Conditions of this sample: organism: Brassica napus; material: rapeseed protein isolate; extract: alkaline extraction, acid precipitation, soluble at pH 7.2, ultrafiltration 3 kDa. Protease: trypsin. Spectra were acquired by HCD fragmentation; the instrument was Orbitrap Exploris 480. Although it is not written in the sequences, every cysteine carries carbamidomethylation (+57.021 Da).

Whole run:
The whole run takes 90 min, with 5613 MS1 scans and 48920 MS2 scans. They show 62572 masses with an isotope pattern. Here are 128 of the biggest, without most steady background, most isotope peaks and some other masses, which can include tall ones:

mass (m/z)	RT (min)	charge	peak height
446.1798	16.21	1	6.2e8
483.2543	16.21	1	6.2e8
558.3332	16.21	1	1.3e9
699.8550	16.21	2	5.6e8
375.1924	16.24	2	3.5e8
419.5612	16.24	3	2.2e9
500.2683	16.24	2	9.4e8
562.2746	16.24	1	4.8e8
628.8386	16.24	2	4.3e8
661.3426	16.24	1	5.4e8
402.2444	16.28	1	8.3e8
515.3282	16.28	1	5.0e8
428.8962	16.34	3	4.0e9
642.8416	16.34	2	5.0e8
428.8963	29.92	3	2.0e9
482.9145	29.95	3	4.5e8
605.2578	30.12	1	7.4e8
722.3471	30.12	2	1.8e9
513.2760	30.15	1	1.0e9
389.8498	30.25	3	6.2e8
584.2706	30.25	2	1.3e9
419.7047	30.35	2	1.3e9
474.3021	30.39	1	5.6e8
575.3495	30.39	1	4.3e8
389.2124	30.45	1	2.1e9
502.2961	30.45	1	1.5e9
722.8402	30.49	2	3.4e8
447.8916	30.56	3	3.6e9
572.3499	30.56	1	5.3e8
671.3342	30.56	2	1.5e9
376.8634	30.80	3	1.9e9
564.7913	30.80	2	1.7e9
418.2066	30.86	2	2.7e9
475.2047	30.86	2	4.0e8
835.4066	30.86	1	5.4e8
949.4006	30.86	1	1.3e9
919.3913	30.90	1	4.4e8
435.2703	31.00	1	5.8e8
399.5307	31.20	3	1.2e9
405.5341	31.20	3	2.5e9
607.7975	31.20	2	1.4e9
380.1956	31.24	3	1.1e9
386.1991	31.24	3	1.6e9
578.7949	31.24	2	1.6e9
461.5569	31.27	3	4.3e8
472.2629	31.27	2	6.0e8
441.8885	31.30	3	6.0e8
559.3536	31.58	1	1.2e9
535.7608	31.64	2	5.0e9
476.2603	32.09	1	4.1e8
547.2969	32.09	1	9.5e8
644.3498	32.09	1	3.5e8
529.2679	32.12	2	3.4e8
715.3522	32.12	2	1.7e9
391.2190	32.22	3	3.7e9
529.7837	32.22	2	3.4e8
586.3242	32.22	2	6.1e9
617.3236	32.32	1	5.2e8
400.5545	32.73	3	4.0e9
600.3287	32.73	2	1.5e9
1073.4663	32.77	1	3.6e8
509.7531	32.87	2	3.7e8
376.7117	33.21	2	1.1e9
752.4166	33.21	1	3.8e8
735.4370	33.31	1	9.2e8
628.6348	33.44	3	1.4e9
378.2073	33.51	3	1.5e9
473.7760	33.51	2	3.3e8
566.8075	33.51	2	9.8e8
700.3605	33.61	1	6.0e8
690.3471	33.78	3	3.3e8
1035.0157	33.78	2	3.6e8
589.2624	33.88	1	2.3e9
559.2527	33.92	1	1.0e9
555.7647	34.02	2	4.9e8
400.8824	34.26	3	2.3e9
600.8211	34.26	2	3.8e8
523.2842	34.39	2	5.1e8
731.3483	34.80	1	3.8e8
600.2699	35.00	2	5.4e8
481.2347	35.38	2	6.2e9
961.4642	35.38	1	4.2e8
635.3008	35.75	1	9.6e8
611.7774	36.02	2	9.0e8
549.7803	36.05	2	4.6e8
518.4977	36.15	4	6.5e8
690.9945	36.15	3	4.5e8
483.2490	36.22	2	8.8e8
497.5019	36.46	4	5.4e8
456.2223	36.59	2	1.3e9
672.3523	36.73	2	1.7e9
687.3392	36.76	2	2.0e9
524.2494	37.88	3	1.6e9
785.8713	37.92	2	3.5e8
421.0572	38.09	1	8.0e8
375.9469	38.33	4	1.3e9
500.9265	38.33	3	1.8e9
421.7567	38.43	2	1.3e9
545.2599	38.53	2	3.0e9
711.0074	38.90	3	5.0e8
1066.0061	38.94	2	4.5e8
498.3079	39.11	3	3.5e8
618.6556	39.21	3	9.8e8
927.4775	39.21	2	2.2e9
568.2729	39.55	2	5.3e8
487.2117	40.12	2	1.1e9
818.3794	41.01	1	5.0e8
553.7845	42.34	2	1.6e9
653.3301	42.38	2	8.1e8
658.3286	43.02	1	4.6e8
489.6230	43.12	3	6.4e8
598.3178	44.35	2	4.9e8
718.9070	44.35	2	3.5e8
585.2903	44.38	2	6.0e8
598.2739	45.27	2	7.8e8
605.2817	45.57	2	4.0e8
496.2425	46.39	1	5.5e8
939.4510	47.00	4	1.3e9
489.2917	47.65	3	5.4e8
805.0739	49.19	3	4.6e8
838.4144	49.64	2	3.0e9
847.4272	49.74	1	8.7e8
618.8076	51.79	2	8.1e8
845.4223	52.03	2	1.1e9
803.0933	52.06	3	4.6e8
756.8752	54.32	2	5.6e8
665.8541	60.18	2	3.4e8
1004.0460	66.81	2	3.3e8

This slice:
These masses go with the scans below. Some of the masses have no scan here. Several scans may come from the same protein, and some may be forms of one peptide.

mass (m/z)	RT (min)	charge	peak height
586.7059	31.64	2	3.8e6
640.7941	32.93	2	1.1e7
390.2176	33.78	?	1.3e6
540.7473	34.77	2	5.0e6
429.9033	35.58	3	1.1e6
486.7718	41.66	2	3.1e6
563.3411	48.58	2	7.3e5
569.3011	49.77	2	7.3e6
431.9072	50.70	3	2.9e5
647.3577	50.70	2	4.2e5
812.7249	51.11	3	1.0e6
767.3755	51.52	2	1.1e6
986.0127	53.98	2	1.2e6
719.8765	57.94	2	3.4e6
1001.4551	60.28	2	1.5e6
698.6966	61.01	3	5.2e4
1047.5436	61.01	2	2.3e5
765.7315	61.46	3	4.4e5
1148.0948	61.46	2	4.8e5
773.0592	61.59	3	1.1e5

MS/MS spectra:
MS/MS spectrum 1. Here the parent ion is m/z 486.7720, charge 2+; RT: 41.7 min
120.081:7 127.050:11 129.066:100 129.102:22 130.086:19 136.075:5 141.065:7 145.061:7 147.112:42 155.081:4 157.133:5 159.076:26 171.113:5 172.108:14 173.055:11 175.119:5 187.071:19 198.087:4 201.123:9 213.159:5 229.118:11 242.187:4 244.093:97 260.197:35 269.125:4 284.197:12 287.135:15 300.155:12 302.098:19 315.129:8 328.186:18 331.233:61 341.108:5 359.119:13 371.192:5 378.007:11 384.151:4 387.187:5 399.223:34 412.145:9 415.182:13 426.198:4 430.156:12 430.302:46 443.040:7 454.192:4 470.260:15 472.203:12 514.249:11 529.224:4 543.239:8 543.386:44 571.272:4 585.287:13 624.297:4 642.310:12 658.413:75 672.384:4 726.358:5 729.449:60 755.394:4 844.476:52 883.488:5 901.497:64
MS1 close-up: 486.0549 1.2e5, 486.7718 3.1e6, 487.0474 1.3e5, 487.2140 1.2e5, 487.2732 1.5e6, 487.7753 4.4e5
Proposed peptides:
1. AGDADIVALK, very strong
Fragment matches: 129.066 b2; 244.093 b3; 658.413 y6; 901.497 y9; 331.233 y3; 729.449 y7; 844.476 y8; 430.302 y4; 543.386 y5; 147.112 y1; 260.197 y2; 399.223 internal ADIV; 159.076 internal DA-CO; 129.102 y1-H2O; 187.071 internal DA; 302.098 internal DAD; 130.086 y1-NH3; 328.186 internal DIV; 287.135 a4; 415.182 internal DADI; 359.119 internal GDAD; 430.156 b5; 300.155 internal ADI; 642.310 b7; 284.197 internal IVA; 229.118 internal DI; 173.055 internal GD; 201.123 internal DI-CO; 412.145 b5-H2O; 543.239 b6; 315.129 b4; 145.061 internal GD-CO; 883.488 y9-H2O; 171.113 internal VA; 213.159 internal IV; 242.187 y2-H2O; 624.297 b7-H2O

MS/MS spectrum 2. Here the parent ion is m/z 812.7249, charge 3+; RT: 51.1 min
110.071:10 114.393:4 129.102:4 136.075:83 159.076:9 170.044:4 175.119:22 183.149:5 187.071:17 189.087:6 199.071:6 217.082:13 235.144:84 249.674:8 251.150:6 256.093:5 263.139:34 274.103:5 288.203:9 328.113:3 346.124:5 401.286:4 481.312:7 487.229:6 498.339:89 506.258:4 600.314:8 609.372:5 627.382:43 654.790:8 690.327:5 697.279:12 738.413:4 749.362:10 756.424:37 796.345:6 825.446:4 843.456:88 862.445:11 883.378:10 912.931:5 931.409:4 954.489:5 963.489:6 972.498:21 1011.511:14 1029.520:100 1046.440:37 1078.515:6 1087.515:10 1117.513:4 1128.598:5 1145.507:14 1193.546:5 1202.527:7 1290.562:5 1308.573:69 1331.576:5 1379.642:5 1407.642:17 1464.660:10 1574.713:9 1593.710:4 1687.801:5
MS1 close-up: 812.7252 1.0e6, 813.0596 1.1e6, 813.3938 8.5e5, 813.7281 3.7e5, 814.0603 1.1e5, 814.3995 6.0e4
Proposed peptides:
1. YVYSVHLTDDDVGESEEPILR, very strong
Fragment matches: 1029.520 y9; 498.339 y4; 843.456 y7; 235.144 a2; 136.075 immonium Y; 1308.573 b11; 627.382 y5; 756.424 y6; 263.139 b2; 175.119 y1; 972.498 y8; 187.071 internal GE; 1407.642 b12; 1011.511 y9-H2O; 217.082 internal TD; 862.445 b7; 749.362 b6; 110.071 immonium H; 1464.660 b13; 1087.515 y19^2; 1574.713 y14; 159.076 internal GE-CO; 288.203 y2; 654.790 b11^2; 249.674 y4^2; 481.312 y4-NH3; 1078.515 b9; 487.229 internal YSVH; 189.087 internal TD-CO; 963.489 b8; 199.071 internal TD-H2O; 251.150 internal HL; 1128.598 y10; 346.124 internal ESE; 274.103 internal GES; 1687.801 y15; 1193.546 b10; 954.489 y8-H2O; 256.093 internal GES-H2O; 609.372 y5-H2O; 1290.562 b11-H2O; 912.931 y16^2; 1379.642 a12; 1593.710 b14; 506.258 y9-H2O^2; 825.446 y7-H2O; 401.286 y3; 738.413 y6-H2O; 328.113 internal ESE-H2O

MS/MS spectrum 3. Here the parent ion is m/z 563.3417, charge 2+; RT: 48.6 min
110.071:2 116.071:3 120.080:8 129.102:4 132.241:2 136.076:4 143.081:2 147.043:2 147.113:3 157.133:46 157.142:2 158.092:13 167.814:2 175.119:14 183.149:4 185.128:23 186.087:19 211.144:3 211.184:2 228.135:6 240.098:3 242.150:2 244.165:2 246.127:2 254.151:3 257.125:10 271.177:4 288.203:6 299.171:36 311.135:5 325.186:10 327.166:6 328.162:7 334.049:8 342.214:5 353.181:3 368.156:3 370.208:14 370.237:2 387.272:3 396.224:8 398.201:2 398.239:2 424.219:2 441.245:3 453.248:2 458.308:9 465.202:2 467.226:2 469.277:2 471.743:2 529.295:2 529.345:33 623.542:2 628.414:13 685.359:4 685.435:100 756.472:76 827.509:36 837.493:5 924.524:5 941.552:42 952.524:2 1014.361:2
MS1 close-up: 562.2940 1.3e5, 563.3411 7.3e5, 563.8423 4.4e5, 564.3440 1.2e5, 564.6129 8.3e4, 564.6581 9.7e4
Proposed peptides:
1. ALNAAGVAAVLR, very strong
Fragment matches: 685.435 y7; 756.472 y8; 157.133 a2; 941.552 y10; 827.509 y9; 299.171 b3; 529.345 y5; 185.128 b2; 186.087 internal NA; 175.119 y1; 370.208 b4; 158.092 y1-NH3; 628.414 y6; 257.125 internal NAA; 458.308 y4; 228.135 internal LN; 288.203 y2; 924.524 y10-NH3; 342.214 a4; 271.177 a3; 441.245 b5; 387.272 y3; 353.181 b4-NH3; 242.150 internal VAA; 424.219 b5-NH3; 143.081 internal AA

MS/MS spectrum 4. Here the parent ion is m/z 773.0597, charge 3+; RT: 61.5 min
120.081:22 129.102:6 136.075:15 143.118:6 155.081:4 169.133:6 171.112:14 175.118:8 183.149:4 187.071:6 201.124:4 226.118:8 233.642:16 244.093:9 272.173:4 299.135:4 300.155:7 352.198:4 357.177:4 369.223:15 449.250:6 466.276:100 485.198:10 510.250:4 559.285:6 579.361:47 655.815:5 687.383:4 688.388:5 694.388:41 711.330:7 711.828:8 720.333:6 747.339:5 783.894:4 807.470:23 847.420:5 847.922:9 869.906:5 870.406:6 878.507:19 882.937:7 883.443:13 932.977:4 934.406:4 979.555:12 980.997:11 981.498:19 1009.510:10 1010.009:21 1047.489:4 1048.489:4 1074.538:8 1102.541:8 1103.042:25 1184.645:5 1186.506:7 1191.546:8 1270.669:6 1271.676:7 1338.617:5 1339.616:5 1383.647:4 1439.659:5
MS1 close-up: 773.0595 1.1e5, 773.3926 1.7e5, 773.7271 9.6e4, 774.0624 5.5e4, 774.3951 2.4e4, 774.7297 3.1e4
Proposed peptides: not identified

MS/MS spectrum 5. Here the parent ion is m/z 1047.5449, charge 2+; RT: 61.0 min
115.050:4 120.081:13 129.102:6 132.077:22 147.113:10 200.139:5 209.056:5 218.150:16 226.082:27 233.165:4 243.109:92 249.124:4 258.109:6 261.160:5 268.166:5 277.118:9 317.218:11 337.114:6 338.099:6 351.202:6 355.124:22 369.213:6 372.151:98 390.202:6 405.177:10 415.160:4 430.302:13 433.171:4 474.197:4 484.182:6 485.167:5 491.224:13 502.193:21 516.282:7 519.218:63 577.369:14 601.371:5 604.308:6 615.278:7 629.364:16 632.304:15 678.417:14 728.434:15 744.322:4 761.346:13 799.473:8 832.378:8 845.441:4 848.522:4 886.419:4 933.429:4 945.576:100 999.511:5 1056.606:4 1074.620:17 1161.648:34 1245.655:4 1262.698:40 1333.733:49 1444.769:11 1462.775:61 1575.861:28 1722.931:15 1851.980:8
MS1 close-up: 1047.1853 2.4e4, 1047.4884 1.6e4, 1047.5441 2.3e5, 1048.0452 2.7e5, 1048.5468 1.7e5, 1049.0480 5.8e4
Proposed peptides:
1. NQEFIEATSEPGLTFLVAK, very strong
Fragment matches: 945.576 y9; 372.151 b3; 243.109 b2; 519.218 b4; 1462.775 y14; 1333.733 y13; 1262.698 y12; 1161.648 y11; 1575.861 y15; 226.082 b2-NH3; 355.124 b3-NH3; 502.193 b4-NH3; 1074.620 y10; 218.150 y2; 629.364 internal PGLTFL; 1722.931 y16; 632.304 b5; 577.369 y5; 678.417 y6; 120.081 immonium F; 491.224 a4; 430.302 y4; 761.346 b6; 1444.769 y14-H2O; 317.218 y3; 405.177 internal QEF; 147.113 y1; 277.118 internal EF; 1851.980 y17; 832.378 b7; 516.282 internal PGLTF; 615.278 b5-NH3; 258.109 internal QE; 129.102 y1-H2O; 390.202 internal EFI; 604.308 a5; 369.213 internal PGLT; 200.139 y2-H2O; 261.160 internal FI; 268.166 internal PGL; 1056.606 y10-H2O; 744.322 b6-NH3; 233.165 internal FI-CO; 848.522 y8; 933.429 b8; 249.124 internal TF

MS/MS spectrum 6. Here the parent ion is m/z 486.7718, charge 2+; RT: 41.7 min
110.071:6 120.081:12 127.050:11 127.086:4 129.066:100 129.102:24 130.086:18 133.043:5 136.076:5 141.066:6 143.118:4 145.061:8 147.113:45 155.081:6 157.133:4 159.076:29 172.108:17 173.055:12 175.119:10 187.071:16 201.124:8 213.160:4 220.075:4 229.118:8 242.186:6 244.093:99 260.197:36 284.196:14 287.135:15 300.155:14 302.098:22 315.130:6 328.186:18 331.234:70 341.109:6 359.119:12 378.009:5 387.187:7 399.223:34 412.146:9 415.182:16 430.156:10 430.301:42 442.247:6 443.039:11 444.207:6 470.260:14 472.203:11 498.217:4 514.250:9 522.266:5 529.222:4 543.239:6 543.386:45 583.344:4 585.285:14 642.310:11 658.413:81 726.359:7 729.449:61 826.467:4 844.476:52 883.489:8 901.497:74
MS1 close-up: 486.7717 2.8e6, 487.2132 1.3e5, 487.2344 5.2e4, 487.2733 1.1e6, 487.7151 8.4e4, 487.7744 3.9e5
The same precursor as scan 1 and at about the same time. Shared peaks include that scan's y2, y3, y4, y5, y6, y7, y8 and y9.
Proposed peptides:
1. AGDADIVALK, very strong
Fragment matches: 129.066 b2; 244.093 b3; 658.413 y6; 901.497 y9; 331.234 y3; 729.449 y7; 844.476 y8; 543.386 y5; 147.113 y1; 430.301 y4; 260.197 y2; 399.223 internal ADIV; 159.076 internal DA-CO; 129.102 y1-H2O; 302.098 internal DAD; 328.186 internal DIV; 130.086 y1-NH3; 187.071 internal DA; 415.182 internal DADI; 287.135 a4; 300.155 internal ADI; 284.196 internal IVA; 359.119 internal GDAD; 173.055 internal GD; 642.310 b7; 430.156 b5; 412.146 b5-H2O; 145.061 internal GD-CO; 229.118 internal DI; 201.124 internal DI-CO; 883.489 y9-H2O; 543.239 b6; 315.130 b4; 442.247 y9-H2O^2; 242.186 y2-H2O; 826.467 y8-H2O; 213.160 internal IV

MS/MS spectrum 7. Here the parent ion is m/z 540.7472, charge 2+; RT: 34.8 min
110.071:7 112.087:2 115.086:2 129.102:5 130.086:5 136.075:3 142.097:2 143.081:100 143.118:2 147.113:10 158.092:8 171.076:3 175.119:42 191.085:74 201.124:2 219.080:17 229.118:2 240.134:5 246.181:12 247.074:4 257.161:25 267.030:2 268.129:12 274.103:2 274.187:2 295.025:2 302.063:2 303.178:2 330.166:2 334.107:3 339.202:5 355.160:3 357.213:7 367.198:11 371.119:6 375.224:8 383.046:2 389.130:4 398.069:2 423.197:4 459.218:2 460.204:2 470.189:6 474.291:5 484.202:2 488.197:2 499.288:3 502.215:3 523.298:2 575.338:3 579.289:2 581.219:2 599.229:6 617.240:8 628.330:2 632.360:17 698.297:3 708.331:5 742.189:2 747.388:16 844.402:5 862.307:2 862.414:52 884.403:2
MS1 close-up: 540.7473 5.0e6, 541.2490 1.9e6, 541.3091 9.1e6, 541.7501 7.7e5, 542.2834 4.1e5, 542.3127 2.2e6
Proposed peptides:
1. SMDDGTVEVK, very strong
Fragment matches: 191.085 a2; 862.414 y8; 632.360 y6; 219.080 b2; 747.388 y7; 246.181 y2; 147.113 y1; 375.224 y3; 357.213 y3-H2O; 129.102 y1-H2O; 474.291 y4; 844.402 y8-H2O; 130.086 y1-NH3; 423.197 y8-NH3^2; 389.130 internal DDGT; 247.074 internal MD; 575.338 y5; 334.107 b3; 274.103 internal DGT; 229.118 internal VE; 201.124 internal TV; 330.166 internal TVE

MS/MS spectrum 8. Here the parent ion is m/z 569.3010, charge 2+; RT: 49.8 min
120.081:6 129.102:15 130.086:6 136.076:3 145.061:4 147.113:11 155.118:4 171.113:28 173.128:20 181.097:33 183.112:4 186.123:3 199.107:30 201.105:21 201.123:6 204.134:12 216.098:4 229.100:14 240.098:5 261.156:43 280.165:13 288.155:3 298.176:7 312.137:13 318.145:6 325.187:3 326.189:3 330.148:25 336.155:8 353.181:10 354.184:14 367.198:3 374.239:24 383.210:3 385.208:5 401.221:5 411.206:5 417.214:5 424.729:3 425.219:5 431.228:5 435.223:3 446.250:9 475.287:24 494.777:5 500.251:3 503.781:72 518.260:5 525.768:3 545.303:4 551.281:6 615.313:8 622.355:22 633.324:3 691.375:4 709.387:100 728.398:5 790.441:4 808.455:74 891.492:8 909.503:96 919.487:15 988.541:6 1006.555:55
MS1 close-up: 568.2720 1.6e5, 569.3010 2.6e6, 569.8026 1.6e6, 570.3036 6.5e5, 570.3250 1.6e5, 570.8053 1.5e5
Proposed peptides:
1. MPTVSFTIGGK, very strong
Fragment matches: 709.387 y7; 909.503 y9; 808.455 y8; 503.781 y10^2; 1006.555 y10; 261.156 y3; 181.097 internal PT-H2O; 199.107 internal PT; 171.113 internal IG; 330.148 b3; 374.239 y4; 475.287 y5; 622.355 y6; 201.105 a2; 173.128 internal TV-CO; 129.102 y1-H2O; 229.100 b2; 312.137 b3-H2O; 280.165 internal PTV-H2O; 204.134 y2; 147.113 y1; 446.250 y9-H2O^2; 891.492 y9-H2O; 336.155 internal SFT; 298.176 internal PTV; 130.086 y1-NH3; 318.145 internal SFT-H2O; 201.123 internal TV; 120.081 immonium F; 988.541 y10-H2O; 385.208 internal PTVS; 494.777 y10-H2O^2; 411.206 b4-H2O; 183.112 internal TV-H2O; 691.375 y7-H2O; 790.441 y8-H2O; 633.324 internal PTVSFT; 186.123 y2-H2O; 288.155 internal TVS; 435.223 internal TVSF

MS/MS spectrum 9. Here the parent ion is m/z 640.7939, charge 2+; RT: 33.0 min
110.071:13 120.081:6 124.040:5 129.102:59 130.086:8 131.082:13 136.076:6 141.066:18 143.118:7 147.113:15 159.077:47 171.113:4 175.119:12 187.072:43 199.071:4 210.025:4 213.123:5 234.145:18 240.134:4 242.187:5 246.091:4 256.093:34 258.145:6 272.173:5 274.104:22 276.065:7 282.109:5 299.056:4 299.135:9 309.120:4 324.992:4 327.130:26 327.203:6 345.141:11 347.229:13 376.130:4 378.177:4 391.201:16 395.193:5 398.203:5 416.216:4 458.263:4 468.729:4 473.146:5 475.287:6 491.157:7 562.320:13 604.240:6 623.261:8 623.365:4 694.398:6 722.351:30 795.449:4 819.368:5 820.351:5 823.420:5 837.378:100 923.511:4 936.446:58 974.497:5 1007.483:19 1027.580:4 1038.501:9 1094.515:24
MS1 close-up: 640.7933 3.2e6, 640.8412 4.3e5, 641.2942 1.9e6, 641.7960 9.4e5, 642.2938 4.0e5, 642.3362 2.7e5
Proposed peptides:
1. GESAVDCSQLSK, very strong
Fragment matches: 837.378 y7; 129.102 y1-H2O; 936.446 y8; 159.077 a2; 187.072 b2; 256.093 b3-H2O; 722.351 y6; 327.130 b4-H2O; 1094.515 y10; 274.104 b3; 1007.483 y9; 234.145 y2; 147.113 y1; 562.320 y5; 347.229 y3; 345.141 b4; 130.086 y1-NH3; 491.157 internal DCSQ; 276.065 internal DC; 143.118 internal AV-CO; 258.145 internal SAV; 475.287 y4; 819.368 y7-H2O; 820.351 y7-NH3; 376.130 internal CSQ; 468.729 y8^2; 458.263 y4-NH3; 240.134 internal SAV-H2O; 416.216 internal SQLS; 171.113 internal AV

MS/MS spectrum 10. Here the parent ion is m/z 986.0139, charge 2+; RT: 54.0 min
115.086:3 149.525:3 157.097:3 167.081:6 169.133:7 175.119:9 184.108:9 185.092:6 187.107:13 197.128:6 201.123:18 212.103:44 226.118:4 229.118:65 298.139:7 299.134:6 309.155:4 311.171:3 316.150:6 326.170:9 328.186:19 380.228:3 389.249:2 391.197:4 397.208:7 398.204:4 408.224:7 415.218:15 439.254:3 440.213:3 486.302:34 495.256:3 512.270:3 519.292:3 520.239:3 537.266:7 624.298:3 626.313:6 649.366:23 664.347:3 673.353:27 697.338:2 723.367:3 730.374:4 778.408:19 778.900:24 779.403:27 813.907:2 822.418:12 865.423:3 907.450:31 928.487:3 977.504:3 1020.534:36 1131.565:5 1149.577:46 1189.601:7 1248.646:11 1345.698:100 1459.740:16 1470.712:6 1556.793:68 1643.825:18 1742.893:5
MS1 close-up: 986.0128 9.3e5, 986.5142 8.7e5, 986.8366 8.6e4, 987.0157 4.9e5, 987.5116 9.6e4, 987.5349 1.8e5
Proposed peptides:
1. VEVSPNPVELEEYPTIR, strong
Fragment matches: 1345.698 y11; 1556.793 y13; 229.118 b2; 1149.577 y9; 212.103 internal PN; 1020.534 y8; 486.302 y4; 907.450 y7; 779.403 y13^2 M+1; 673.353 y11^2; 778.900 y13^2; 649.366 y5; 328.186 b3; 778.408 y6; 201.123 a2; 1643.825 y14; 1459.740 y12; 415.218 b4; 187.107 internal VS; 822.418 y14^2; 1248.646 y10; 326.170 internal PVE; 175.119 y1; 184.108 internal PN-CO; 169.133 internal PV-CO; 397.208 b4-H2O; 537.266 internal PNPVE; 298.139 internal EVS-H2O; 408.224 internal PNPV; 185.092 internal SP; 626.313 b6; 316.150 internal EVS; 299.134 internal SPN; 197.128 internal PV; 167.081 internal SP-H2O; 1742.893 y15; 1131.565 y9-H2O; 730.374 y12^2; 309.155 internal PNP; 398.204 internal VSPN; 439.254 internal PVEL; 664.347 y11-H2O^2; 157.097 internal SP-CO; 723.367 b7; 512.270 b5; 311.171 internal NPV; 440.213 internal NPVE; 697.338 internal PVELEE; 813.907 y14-NH3^2; 389.249 y3

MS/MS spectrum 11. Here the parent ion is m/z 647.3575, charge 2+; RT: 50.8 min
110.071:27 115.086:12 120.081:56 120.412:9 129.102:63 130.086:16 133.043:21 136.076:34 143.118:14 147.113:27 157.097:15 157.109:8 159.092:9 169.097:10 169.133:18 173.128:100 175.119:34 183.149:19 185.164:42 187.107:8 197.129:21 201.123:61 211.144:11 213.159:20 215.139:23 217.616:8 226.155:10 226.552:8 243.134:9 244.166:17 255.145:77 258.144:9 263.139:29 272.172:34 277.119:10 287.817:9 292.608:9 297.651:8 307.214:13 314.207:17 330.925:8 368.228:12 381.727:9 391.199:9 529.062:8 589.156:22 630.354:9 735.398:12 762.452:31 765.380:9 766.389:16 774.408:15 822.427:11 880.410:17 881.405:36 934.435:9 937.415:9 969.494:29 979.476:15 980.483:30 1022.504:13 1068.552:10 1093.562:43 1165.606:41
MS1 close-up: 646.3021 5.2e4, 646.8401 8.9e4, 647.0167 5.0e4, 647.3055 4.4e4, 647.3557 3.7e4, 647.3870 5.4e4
Proposed peptides:
1. KPVFSFWLNR, strong
Fragment matches: 120.081 immonium F; 1165.606 y9; 175.119 y1; 969.494 y7; 307.214 b3-H2O; 735.398 y5; 822.427 y6; 1068.552 y8; 226.155 b2; 159.092 immonium W; 157.109 y1-H2O

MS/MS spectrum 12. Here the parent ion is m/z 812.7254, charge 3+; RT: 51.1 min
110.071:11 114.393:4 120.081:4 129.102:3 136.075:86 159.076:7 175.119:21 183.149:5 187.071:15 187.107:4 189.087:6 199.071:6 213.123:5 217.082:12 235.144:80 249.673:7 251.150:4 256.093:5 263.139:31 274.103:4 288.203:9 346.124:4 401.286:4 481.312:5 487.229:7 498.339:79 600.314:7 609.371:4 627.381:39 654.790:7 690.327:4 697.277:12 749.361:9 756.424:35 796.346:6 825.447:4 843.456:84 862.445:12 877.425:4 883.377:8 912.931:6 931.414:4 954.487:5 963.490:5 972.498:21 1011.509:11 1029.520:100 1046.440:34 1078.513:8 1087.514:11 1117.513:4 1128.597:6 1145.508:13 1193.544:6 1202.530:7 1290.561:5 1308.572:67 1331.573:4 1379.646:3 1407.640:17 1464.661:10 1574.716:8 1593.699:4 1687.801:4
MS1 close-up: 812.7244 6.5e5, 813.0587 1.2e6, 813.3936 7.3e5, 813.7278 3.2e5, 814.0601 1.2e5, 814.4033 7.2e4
The same precursor as scan 2 and at about the same time. Shared peaks include that scan's y7, y8, y9, y10, y14, y15, y16^2 and y19^2.
Proposed peptides:
1. YVYSVHLTDDDVGESEEPILR, very strong
Fragment matches: 1029.520 y9; 136.075 immonium Y; 843.456 y7; 235.144 a2; 498.339 y4; 1308.572 b11; 627.381 y5; 756.424 y6; 263.139 b2; 175.119 y1; 972.498 y8; 1407.640 b12; 187.071 internal GE; 217.082 internal TD; 862.445 b7; 110.071 immonium H; 1011.509 y9-H2O; 1087.514 y19^2; 1464.661 b13; 749.361 b6; 288.203 y2; 1574.716 y14; 1078.513 b9; 159.076 internal GE-CO; 487.229 internal YSVH; 654.790 b11^2; 249.673 y4^2; 189.087 internal TD-CO; 199.071 internal TD-H2O; 1128.597 y10; 1193.544 b10; 912.931 y16^2; 963.490 b8; 481.312 y4-NH3; 1290.561 b11-H2O; 954.487 y8-H2O; 256.093 internal GES-H2O; 251.150 internal HL; 1687.801 y15; 1593.699 b14; 825.447 y7-H2O; 346.124 internal ESE; 274.103 internal GES; 609.371 y5-H2O; 401.286 y3; 187.107 internal SV; 1379.646 a12

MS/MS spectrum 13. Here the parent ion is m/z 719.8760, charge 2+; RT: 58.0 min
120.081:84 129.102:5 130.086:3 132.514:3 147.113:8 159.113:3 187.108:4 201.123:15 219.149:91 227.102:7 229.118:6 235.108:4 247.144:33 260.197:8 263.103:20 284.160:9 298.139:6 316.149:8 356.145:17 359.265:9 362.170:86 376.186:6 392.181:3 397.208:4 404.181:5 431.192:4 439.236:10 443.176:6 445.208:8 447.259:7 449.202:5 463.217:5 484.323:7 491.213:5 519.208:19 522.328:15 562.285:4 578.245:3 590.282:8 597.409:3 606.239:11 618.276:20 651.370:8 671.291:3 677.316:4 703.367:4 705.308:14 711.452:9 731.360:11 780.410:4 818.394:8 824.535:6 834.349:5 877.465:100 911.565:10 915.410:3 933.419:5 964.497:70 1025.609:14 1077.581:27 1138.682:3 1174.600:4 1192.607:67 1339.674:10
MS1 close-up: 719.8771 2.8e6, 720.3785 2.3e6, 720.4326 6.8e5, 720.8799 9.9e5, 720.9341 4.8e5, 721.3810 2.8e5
Proposed peptides:
1. VFDLSPEEYVLK, very strong
Fragment matches: 877.465 y7; 219.149 a2; 362.170 b3; 120.081 immonium F; 964.497 y8; 1192.607 y10; 247.144 b2; 1077.581 y9; 263.103 internal FD; 618.276 internal PEEYV; 519.208 internal PEEY; 356.145 internal PEE; 522.328 y4; 731.360 internal PEEYVL; 1339.674 y11; 439.236 y7^2; 359.265 y3; 651.370 y5; 316.149 internal DLS; 260.197 y2; 147.113 y1; 227.102 internal PE; 229.118 internal DL; 443.176 internal SPEE; 298.139 internal DLS-H2O; 376.186 internal FDL; 463.217 internal FDLS; 129.102 y1-H2O; 562.285 b5; 235.108 internal FD-CO; 780.410 y6; 1174.600 y10-H2O; 130.086 y1-NH3; 392.181 internal EYV
Another precursor seems to contribute: ISTLNSLNLPVLR, charge 2, m/z 720.43; its peaks: 201.123 b2; 484.323 y4; 597.409 y5; 711.452 y6; 824.535 y7; 911.565 y8; 1025.609 y9

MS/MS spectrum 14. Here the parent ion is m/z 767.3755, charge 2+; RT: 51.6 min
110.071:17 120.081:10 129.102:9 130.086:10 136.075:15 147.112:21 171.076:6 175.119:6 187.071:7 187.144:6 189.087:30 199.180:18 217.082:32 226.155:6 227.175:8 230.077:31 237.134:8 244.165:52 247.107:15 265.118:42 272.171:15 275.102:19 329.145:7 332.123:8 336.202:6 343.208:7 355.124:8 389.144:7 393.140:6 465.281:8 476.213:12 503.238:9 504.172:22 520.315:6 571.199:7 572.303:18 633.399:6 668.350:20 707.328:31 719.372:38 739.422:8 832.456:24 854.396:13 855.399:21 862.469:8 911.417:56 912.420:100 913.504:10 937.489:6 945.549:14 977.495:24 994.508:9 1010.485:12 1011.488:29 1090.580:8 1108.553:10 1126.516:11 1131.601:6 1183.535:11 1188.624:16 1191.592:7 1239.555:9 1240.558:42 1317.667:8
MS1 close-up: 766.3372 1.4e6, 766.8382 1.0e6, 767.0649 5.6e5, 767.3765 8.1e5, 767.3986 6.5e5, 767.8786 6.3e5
Proposed peptides:
1. SEEGGELIFGGVDPK, very strong
Fragment matches: 244.165 y2; 719.372 y7; 217.082 b2; 189.087 a2; 832.456 y8; 147.112 y1; 572.303 y6; 1188.624 y12; 120.081 immonium F; 130.086 y1-NH3; 129.102 y1-H2O; 1317.667 y13; 571.199 b6-H2O; 329.145 internal GGVD; 226.155 y2-H2O; 1131.601 y11
Another precursor seems to contribute: IITHPNFNGNTLDNDIM[+15.9949]LIK, charge 3, m/z 767.06; its peaks: 227.175 b2; 465.281 b4; 520.315 y4; 633.399 y5; 862.469 y7; 937.489 b8; 977.495 y8; 994.508 b9; 1090.580 y9; 1108.553 b10

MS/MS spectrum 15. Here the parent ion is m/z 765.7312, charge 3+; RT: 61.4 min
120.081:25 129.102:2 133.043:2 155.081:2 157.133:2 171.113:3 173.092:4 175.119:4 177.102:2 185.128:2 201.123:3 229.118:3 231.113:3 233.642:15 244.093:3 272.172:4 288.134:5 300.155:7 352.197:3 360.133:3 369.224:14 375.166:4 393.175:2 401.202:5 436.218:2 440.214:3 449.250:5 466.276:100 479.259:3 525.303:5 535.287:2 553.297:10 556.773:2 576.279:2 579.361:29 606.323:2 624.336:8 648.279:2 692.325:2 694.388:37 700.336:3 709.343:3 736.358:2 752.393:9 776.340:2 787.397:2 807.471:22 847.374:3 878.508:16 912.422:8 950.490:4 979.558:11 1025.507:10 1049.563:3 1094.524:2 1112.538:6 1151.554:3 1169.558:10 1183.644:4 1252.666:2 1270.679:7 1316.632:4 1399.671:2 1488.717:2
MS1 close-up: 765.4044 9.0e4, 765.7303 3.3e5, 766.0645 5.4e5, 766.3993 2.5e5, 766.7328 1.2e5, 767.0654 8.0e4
Proposed peptides:
1. IGEGPVAQCISGFTALDLPPPR, very strong
Fragment matches: 466.276 y4; 694.388 y6; 579.361 y5; 120.081 immonium F; 807.471 y7; 878.508 y8; 233.642 y4^2; 369.224 y3; 979.558 y9; 1169.558 b12; 1025.507 b10; 553.297 b6; 752.393 b8; 912.422 b9; 624.336 b7; 1270.679 y12; 300.155 b3; 1112.538 b11; 401.202 internal TALD; 525.303 a6; 449.250 y4-NH3; 173.092 internal TA; 1316.632 b13; 175.119 y1; 1183.644 y11; 272.172 y2; 171.113 b2; 201.123 internal IS; 1151.554 b12-H2O; 229.118 internal LD; 360.133 internal AQC; 352.197 y3-NH3; 244.093 internal GEG; 1399.671 b14-H2O; 393.175 internal SGFT; 1094.524 b11-H2O; 133.043 immonium C(cam); 157.133 internal AL-CO; 1252.666 y12-H2O; 1488.717 b15; 535.287 b6-H2O; 436.218 b5-H2O; 155.081 internal GP; 185.128 internal AL; 606.323 b7-H2O

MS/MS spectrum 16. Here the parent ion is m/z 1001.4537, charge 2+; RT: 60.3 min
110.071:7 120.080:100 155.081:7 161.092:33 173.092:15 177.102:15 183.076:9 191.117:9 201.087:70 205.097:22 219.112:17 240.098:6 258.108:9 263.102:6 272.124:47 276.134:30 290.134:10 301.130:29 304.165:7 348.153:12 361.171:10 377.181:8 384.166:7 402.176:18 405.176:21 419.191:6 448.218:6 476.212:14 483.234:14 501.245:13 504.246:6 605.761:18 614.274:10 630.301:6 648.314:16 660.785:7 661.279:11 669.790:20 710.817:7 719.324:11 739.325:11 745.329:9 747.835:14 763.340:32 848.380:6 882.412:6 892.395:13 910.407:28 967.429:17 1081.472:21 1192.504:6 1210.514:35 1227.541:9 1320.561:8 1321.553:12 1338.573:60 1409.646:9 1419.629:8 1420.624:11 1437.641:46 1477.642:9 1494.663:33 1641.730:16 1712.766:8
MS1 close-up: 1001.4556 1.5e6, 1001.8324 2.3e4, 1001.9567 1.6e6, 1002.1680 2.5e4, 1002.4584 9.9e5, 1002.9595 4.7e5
Proposed peptides:
1. YHTVFDFGNEQVGFAEAA, very strong
Fragment matches: 120.080 immonium F; 201.087 internal AE; 1338.573 b11; 272.124 y3-H2O; 1437.641 b12; 1210.514 b10; 161.092 y2; 1494.663 b13; 763.340 b6; 276.134 internal GFA; 301.130 b2; 910.407 b7; 205.097 internal FG; 1081.472 b9; 405.176 internal GFAE; 669.790 b11^2; 605.761 b10^2; 402.176 b3; 967.429 b8; 219.112 internal FA; 1641.730 b14; 648.314 b5; 177.102 internal FG-CO; 173.092 internal AE-CO; 747.835 b13^2; 483.234 b4-H2O; 501.245 b4; 892.395 b7-H2O; 348.153 internal FAE; 1321.553 b11-NH3; 661.279 b11-NH3^2; 719.324 b12^2; 739.325 b13-NH3^2; 1420.624 b12-NH3; 290.134 y3; 361.171 y4; 745.329 b6-H2O; 1409.646 a12; 183.076 internal AE-H2O; 258.108 internal EQ; 191.117 internal FA-CO; 1477.642 b13-NH3; 1320.561 b11-H2O; 1419.629 b12-H2O; 1712.766 b15; 660.785 b11-H2O^2; 384.166 b3-H2O; 110.071 immonium H; 304.165 internal VGF; 710.817 b12-NH3^2; 630.301 b5-H2O; 1192.504 b10-H2O; 419.191 internal FAEA; 882.412 a7; 263.102 internal FD; 848.380 b15-NH3^2; 240.098 internal EQ-H2O

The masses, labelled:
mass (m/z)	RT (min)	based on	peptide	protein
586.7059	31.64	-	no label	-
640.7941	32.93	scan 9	GESAVDCSQLSK	hypothetical protein (A0A078GJV0)
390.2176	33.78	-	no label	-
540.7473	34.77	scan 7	SMDDGTVEVK	MD-2-related lipid-recognition domain-containing protein (A0ABQ8CN28)
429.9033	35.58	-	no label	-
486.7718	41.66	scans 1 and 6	AGDADIVALK	hypothetical protein (A0A078GJV0)
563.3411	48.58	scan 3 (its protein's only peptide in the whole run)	ALNAAGVAAVLR	hypothetical protein (A0A816P1U6) (rests on one peptide)
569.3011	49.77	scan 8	MPTVSFTIGGK	hypothetical protein (A0A078GJV0)
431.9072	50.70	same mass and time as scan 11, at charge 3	KPVFSFWLNR	hypothetical protein (A0A078GJV0)
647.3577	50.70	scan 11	KPVFSFWLNR	hypothetical protein (A0A078GJV0)
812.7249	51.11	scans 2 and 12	YVYSVHLTDDDVGESEEPILR	MD-2-related lipid-recognition domain-containing protein (A0ABQ8CN28)
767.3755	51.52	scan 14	SEEGGELIFGGVDPK	hypothetical protein (A0A078GJV0)
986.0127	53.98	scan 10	VEVSPNPVELEEYPTIR	MD-2-related lipid-recognition domain-containing protein (A0ABQ8CN28)
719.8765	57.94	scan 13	VFDLSPEEYVLK	hypothetical protein (A0A078GJV0)
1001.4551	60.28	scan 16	YHTVFDFGNEQVGFAEAA	hypothetical protein (A0A078GJV0)
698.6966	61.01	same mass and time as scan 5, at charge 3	NQEFIEATSEPGLTFLVAK	hypothetical protein (A0A078GJV0)
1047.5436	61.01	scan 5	NQEFIEATSEPGLTFLVAK	hypothetical protein (A0A078GJV0)
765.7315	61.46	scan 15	IGEGPVAQCISGFTALDLPPPR	hypothetical protein (A0A078GJV0)
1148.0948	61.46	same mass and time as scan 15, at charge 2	IGEGPVAQCISGFTALDLPPPR	hypothetical protein (A0A078GJV0)
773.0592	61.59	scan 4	no label	-

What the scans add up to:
- Scans 1, 5, 6, 8, 9, 11, 13, 14, 15 and 16: 9 peptides of hypothetical protein (BnaA03g59920D, A0A078GJV0). These scans cover residues 69-78, 170-188, 222-231, 235-249, 424-480 and 494-511 of its 511 residues.
- Scans 2, 7, 10 and 12: 3 peptides of MD-2-related lipid-recognition domain-containing protein (HID58_026145, A0ABQ8CN28). These scans cover residues 152-168, 176-185 and 233-253 of its 273 residues.